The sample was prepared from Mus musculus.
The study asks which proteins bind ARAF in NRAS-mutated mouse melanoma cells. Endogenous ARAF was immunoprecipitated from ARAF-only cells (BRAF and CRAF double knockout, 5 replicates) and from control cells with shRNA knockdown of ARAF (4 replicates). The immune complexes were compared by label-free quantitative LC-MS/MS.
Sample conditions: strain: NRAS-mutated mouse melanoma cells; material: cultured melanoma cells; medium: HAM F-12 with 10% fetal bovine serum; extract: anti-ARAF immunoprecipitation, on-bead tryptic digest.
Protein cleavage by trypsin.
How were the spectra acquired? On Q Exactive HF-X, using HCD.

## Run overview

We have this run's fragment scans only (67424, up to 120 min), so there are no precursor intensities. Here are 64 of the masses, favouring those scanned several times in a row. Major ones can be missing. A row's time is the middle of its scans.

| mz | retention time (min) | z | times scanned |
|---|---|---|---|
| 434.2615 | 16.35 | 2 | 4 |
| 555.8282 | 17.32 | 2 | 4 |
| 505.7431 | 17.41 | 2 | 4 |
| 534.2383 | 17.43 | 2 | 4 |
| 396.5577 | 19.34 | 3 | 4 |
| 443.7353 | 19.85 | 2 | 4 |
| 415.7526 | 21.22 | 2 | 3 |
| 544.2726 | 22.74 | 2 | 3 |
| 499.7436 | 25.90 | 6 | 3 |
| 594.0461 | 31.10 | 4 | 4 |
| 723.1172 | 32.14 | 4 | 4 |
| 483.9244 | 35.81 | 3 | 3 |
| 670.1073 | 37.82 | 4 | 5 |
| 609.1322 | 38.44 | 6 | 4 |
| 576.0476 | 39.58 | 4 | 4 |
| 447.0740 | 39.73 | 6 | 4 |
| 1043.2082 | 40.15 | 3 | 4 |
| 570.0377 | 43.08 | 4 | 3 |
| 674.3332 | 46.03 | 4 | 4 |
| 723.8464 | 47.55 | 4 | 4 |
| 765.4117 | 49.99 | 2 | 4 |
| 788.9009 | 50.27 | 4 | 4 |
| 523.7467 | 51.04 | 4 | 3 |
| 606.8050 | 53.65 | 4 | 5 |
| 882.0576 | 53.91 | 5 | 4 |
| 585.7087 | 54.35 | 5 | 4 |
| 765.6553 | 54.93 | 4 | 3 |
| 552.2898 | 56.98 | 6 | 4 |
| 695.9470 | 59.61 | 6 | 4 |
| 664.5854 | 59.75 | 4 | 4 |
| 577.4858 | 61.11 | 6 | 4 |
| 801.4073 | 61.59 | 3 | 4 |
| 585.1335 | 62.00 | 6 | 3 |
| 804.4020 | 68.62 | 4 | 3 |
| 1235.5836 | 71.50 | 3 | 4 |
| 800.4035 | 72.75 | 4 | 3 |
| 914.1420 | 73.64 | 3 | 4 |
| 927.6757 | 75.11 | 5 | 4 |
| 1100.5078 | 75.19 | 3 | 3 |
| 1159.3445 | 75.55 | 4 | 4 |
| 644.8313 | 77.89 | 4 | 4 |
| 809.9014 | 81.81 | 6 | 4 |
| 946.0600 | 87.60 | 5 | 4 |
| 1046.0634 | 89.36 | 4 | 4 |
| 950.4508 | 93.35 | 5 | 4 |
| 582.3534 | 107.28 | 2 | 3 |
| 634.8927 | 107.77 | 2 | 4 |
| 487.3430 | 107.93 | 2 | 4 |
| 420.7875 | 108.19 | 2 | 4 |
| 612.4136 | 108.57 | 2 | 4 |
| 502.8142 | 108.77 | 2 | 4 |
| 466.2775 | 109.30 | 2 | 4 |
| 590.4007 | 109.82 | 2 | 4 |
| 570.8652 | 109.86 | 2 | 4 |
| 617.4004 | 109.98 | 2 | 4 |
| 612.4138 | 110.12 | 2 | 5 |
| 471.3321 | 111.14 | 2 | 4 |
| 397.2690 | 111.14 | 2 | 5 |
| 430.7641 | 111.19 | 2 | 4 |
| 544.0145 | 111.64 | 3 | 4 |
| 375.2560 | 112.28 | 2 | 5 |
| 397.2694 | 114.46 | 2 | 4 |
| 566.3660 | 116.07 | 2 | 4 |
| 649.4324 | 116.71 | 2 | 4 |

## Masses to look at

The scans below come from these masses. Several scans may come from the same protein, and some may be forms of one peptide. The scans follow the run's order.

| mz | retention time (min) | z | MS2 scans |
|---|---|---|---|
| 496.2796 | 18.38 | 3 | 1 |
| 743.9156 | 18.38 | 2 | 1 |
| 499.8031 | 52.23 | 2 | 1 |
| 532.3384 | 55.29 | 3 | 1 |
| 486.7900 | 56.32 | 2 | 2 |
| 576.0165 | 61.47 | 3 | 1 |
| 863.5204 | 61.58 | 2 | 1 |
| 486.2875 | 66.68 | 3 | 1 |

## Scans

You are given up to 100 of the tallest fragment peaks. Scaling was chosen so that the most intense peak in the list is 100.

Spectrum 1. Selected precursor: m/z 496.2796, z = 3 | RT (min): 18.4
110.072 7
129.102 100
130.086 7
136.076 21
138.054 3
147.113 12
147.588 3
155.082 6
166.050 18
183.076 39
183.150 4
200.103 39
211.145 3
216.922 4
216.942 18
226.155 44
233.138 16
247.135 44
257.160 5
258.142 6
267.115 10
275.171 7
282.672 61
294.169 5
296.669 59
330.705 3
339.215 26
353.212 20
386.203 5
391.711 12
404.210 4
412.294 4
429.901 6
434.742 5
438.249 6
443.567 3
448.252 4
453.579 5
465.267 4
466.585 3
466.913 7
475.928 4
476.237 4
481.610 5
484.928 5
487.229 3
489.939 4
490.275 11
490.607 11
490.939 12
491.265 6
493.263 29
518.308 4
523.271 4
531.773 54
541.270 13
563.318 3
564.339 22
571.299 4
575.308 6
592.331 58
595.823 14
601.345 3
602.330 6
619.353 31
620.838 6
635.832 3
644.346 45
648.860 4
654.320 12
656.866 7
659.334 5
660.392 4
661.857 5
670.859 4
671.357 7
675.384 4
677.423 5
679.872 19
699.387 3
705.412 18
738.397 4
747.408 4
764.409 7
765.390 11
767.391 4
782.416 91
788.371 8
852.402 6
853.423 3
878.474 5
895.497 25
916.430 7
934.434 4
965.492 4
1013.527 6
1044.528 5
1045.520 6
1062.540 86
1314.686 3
Fragment ions:
147.113	y1
518.308	y4
619.353	y5
782.416	y6
391.711	y6++
895.497	y7
448.252	y7++
675.384	y11++
294.169	b2
147.588	b2++
493.263	b4
247.135	b4++
592.331	b5
296.669	b5++
705.412	b6
353.212	b6++
434.742	b7++
563.318	b9++
670.859	b11++
129.102	y1-H2O
130.086	y1-NH3
601.345	y5-H2O
602.330	y5-NH3
764.409	y6-H2O
765.390	y6-NH3
878.474	y7-NH3
476.237	b4-NH3
575.308	b5-NH3
661.857	b11-H2O++
465.267	a4
564.339	a5
677.423	a6
490.275	p-H2O+++
490.607	p-NH3+++
110.072	immonium H
136.076	immonium Y
490.939	p-NH3+++ isotope
671.357	b11++ isotope
Call: HRAQVIYTRNTK 0.99
From: Small ribosomal subunit protein eS25 (Rps25, P62852)

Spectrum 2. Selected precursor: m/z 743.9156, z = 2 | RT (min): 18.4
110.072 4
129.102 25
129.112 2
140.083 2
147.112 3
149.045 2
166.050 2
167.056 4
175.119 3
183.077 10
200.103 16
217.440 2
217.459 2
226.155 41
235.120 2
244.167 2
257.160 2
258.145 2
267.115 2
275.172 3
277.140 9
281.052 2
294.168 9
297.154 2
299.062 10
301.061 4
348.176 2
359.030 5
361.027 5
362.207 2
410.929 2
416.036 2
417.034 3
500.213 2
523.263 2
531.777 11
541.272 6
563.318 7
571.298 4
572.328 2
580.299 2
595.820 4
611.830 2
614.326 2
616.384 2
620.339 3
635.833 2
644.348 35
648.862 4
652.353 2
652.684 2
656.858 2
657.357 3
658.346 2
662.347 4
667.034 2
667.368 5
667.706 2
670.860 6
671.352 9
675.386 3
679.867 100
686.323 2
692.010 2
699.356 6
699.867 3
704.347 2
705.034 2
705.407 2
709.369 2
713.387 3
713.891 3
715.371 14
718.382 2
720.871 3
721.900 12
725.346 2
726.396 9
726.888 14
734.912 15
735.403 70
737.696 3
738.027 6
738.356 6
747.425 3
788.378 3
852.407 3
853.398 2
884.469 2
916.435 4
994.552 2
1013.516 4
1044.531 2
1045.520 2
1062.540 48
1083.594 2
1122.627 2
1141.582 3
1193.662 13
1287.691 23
The same neutral mass as scan 1, in a different charge state and at about the same time. Shared peaks include scan 1's b2, b6, b9++, b11++, y1 and y11++.
Fragment ions:
147.112	y1
362.207	y3
1122.627	y9
1193.662	y10
675.386	y11++
294.168	b2
705.407	b6
563.318	b9++
620.339	b10++
670.860	b11++
129.102	y1-H2O
277.140	b2-NH3
348.176	b3-NH3
611.830	b10-NH3++
662.347	b11-NH3++
734.912	p-H2O++
735.403	p-NH3++
110.072	immonium H
129.112	immonium R
Call: HRAQVIYTRNTK 0.99
From: Small ribosomal subunit protein eS25 (Rps25, P62852)

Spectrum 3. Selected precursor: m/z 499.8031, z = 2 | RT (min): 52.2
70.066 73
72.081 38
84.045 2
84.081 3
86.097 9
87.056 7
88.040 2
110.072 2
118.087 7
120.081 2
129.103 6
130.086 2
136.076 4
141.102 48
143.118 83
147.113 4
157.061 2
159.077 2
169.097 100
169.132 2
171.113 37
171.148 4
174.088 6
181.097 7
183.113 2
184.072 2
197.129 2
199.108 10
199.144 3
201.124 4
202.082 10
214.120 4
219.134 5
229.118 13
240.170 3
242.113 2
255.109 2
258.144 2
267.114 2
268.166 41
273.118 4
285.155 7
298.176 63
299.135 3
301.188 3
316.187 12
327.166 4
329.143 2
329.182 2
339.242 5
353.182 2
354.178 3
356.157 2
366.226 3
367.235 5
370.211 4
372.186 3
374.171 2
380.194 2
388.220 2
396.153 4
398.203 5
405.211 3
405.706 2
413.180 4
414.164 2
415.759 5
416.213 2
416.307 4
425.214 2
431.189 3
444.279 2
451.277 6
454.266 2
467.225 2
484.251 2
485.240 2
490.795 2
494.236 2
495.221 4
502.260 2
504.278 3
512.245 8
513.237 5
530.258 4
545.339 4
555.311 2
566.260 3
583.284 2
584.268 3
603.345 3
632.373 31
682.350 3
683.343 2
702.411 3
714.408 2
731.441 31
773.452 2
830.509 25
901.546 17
Fragment ions:
147.113	y1
545.339	y4
632.373	y5
731.441	y6
366.226	y6++
830.509	y7
415.759	y7++
901.546	y8
451.277	y8++
169.097	b2
268.166	b3
367.235	b4
454.266	b5
370.211	b7++
129.103	y1-H2O
130.086	y1-NH3
714.408	y6-NH3
141.102	a2
240.170	a3
339.242	a4
490.795	p-H2O++
143.118	int. AV-CO
171.113	int. AV
171.148	int. VV-CO
199.144	int. VV
70.066	immonium P
72.081	immonium V
84.045	immonium E-H2O
84.081	immonium K-NH3
86.097	immonium L/I
Call: PAVVSERLK 0.99
From: Small ribosomal subunit protein eS25 (Rps25, P62852)

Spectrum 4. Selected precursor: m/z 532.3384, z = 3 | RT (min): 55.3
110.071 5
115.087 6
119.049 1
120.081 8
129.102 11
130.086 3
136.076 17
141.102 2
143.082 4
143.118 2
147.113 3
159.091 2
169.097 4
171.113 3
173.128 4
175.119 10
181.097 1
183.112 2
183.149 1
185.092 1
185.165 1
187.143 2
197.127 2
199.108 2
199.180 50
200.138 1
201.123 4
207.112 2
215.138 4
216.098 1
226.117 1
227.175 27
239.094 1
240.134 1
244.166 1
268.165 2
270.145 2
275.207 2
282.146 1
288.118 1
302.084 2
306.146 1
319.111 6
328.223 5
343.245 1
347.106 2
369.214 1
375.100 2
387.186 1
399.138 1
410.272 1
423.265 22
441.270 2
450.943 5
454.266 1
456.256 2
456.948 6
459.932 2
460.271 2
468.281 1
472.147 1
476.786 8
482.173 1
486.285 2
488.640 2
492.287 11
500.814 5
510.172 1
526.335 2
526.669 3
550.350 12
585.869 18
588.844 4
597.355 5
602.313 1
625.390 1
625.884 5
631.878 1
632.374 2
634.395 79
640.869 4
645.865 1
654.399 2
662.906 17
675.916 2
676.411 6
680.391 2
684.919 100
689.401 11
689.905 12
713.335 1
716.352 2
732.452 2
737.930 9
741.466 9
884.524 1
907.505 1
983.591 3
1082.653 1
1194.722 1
Fragment ions:
175.119	y1
343.245	y5++
500.814	y8++
550.350	y9++
585.869	y10++
634.395	y11++
423.265	y11+++
684.919	y12++
456.948	y12+++
741.466	y13++
227.175	b2
328.223	b3
654.399	b12++
200.138	y3-NH3++
884.524	y7-NH3
983.591	y8-NH3
625.390	y11-H2O++
625.884	y11-NH3++
675.916	y12-H2O++
676.411	y12-NH3++
732.452	y13-H2O++
199.180	a2
526.335	p-H2O+++
141.102	int. PA-CO
143.118	int. AV-CO
169.097	int. PA
171.113	int. AV
181.097	int. TP-H2O
187.143	int. IT-CO
197.127	int. IT-H2O
199.108	int. TP
215.138	int. IT
268.165	int. PAV
270.145	int. TPA
369.214	int. TPAV
454.266	int. PAVVS
526.669	p-H2O+++ isotope
Call: LITPAVVSERLKIR 0.99
From: Small ribosomal subunit protein eS25 (Rps25, P62852)

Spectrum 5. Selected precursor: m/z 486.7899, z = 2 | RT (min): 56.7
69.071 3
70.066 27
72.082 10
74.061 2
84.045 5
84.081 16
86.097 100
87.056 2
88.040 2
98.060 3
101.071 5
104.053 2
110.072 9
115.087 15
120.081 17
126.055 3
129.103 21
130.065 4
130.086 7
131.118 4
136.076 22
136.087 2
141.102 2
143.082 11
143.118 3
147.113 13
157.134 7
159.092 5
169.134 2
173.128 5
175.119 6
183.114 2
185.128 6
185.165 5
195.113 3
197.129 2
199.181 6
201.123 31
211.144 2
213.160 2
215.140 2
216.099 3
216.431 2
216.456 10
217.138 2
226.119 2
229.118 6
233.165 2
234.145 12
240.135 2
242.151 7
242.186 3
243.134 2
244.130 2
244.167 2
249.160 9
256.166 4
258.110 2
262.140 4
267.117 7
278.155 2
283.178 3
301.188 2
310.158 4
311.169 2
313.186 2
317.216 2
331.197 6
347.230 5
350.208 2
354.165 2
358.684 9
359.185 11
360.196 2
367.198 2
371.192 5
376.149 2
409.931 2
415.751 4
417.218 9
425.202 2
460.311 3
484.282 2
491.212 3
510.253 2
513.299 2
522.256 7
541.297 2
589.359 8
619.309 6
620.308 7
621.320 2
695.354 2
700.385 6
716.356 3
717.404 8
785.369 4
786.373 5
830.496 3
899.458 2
Fragment ions:
147.113	y1
234.145	y2
347.230	y3
460.311	y4
589.359	y5
717.404	y6
830.496	y7
415.751	y7++
143.082	b2
256.166	b3
129.103	y1-H2O
130.086	y1-NH3
700.385	y6-NH3
350.208	y6-H2O++
367.198	b4-NH3
115.087	a2
313.186	int. ALQ
371.192	int. LQE
84.045	immonium E-H2O
84.081	immonium K-NH3
86.097	immonium L/I
101.071	immonium Q
Call: AALQELLSK 0.99
From: Small ribosomal subunit protein eS25 (Rps25, P62852)

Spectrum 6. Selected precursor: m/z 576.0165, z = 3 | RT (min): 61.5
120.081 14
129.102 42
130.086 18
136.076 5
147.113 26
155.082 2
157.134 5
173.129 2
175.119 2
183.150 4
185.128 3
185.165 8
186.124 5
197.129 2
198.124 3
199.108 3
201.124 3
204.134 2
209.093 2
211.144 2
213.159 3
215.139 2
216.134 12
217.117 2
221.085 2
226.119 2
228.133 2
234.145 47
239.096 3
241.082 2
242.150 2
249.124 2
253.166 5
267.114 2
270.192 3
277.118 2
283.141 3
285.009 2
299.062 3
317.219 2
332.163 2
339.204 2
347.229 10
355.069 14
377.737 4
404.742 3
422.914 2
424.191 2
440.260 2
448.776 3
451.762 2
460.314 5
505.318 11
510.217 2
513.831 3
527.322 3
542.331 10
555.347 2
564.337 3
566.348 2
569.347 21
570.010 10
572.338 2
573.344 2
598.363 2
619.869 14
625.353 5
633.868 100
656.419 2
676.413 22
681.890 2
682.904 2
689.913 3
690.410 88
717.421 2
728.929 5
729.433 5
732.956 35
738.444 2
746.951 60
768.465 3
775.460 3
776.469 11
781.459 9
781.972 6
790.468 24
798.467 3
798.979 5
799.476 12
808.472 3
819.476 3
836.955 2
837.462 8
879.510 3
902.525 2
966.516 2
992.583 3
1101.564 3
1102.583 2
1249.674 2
Against scan 5, the neutral mass is about 753.46 Da heavier. The peaks in common include that scan's y1, y2, y3, y4 and y6.
Fragment ions:
147.113	y1
234.145	y2
347.229	y3
460.314	y4
717.421	y6
728.929	y14++
270.192	b2
598.363	b6
377.737	b7++
448.776	b9++
505.318	b10++
569.347	b11++
633.868	b12++
690.410	b13++
746.951	b14++
790.468	b15++
129.102	y1-H2O
130.086	y1-NH3
216.134	y2-H2O
217.117	y2-NH3
798.467	y15-NH3++
253.166	b2-NH3
808.472	b8-NH3
404.742	b8-NH3++
879.510	b9-NH3
440.260	b9-NH3++
625.353	b12-NH3++
681.890	b13-NH3++
738.444	b14-NH3++
781.459	b15-H2O++
570.010	p-H2O+++
157.134	int. LA-CO
173.129	int. SL-CO
185.128	int. LA
201.124	int. SL
242.150	int. LQ
729.433	y14++ isotope
Call: IRGSLARAALQELLSK 0.99
From: Small ribosomal subunit protein eS25 (Rps25, P62852)

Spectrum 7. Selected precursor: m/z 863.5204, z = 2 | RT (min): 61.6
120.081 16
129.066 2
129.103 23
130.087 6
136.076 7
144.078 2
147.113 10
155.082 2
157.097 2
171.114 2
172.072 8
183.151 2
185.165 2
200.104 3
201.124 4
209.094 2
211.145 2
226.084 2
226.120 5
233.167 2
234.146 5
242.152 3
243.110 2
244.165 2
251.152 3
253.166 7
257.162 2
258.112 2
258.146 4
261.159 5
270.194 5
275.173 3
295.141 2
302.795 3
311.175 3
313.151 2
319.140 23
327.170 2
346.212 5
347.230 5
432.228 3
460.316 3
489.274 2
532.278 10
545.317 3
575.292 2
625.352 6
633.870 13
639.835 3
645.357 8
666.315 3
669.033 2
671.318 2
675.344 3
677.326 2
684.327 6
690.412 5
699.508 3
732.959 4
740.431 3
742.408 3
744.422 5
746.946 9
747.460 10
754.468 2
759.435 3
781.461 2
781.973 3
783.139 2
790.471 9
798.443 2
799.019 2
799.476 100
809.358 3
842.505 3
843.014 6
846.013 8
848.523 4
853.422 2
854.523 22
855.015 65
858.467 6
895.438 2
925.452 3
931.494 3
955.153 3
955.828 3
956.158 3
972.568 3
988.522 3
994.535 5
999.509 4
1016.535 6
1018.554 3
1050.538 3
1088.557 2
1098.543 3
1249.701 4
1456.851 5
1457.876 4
Same neutral mass as scan 6, at another charge and at about the same time. The peaks in common include scan 6's b12++, b13++, b14++, b15++, y1, y2, y3 and y4.
Fragment ions:
147.113	y1
234.146	y2
347.230	y3
460.316	y4
972.568	y9
1456.851	y14
270.194	b2
754.468	b7
633.870	b12++
690.412	b13++
746.946	b14++
790.471	b15++
129.103	y1-H2O
130.087	y1-NH3
253.166	b2-NH3
1249.701	b12-NH3
625.352	b12-NH3++
781.461	b15-H2O++
854.523	p-H2O++
855.015	p-NH3++
258.146	int. GSL
Call: IRGSLARAALQELLSK 0.90
From: Small ribosomal subunit protein eS25 (Rps25, P62852)

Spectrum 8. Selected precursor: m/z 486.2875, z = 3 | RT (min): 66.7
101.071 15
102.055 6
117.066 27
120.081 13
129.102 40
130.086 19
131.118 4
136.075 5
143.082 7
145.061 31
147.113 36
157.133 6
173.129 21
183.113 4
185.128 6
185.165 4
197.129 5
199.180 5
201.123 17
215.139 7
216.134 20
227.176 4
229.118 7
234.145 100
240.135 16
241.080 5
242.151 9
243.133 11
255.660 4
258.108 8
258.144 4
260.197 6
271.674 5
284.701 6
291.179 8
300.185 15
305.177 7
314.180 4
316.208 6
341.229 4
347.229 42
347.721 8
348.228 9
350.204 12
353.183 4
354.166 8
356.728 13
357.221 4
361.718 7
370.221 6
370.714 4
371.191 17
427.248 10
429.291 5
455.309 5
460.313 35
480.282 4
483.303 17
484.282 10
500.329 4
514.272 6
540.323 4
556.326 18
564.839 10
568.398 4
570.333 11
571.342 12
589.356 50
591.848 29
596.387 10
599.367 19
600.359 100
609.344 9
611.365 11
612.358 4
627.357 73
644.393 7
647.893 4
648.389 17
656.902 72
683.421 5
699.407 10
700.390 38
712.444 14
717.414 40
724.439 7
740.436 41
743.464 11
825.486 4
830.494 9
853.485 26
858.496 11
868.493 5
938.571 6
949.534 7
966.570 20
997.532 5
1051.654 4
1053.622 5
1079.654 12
Relative to scan 7, this peptide measures about 269.19 Da lighter. Recurring here: that scan's y1, y2, y3 and y4. Shifted by that mass, divided by the ion's charge: that scan's b14++ to 612.358 (b12++ here).
Fragment ions:
147.113	y1
234.145	y2
347.229	y3
460.313	y4
589.356	y5
717.414	y6
830.494	y7
564.839	y10++
600.359	y11++
656.902	y12++
145.061	b2
258.144	b3
556.326	b6
627.357	b7
314.180	b7++
740.436	b8
868.493	b9
997.532	b10
612.358	b12++
129.102	y1-H2O
130.086	y1-NH3
216.134	y2-H2O
571.342	y5-H2O
699.407	y6-H2O
700.390	y6-NH3
350.204	y6-H2O++
591.848	y11-NH3++
647.893	y12-H2O++
648.389	y12-NH3++
240.135	b3-H2O
609.344	b7-H2O
305.177	b7-H2O++
361.718	b8-H2O++
117.066	a2
712.444	a8
480.282	p-H2O+++
143.082	int. AA
157.133	int. LA-CO
173.129	int. SL-CO
183.113	int. SL-H2O
185.128	int. LA
199.180	int. LL-CO
201.123	int. SL
215.139	int. EL-CO
227.176	int. LL
242.151	int. LQ
243.133	int. EL
258.108	int. QE
341.229	int. LAR
353.183	int. LQE-H2O
370.221	int. ARAA
371.191	int. LQE
101.071	immonium Q
102.055	immonium E
Call: GSLARAALQELLSK 0.99
From: Small ribosomal subunit protein eS25 (Rps25, P62852)

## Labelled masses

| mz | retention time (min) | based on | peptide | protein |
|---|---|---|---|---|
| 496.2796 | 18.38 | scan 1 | HRAQVIYTRNTK | Rps25 |
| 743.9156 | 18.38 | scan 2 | HRAQVIYTRNTK | Rps25 |
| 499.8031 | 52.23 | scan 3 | PAVVSERLK | Rps25 |
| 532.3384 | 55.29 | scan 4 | LITPAVVSERLKIR | Rps25 |
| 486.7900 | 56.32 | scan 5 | AALQELLSK | Rps25 |
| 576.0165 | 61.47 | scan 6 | IRGSLARAALQELLSK | Rps25 |
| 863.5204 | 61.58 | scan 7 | IRGSLARAALQELLSK | Rps25 |
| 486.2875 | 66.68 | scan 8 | GSLARAALQELLSK | Rps25 |

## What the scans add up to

- Scans 1, 2, 3, 4, 5, 6, 7 and 8: 6 peptides of Small ribosomal subunit protein eS25 (Rps25, P62852). These scans cover residues 67-94 and 103-114 of its 125 residues.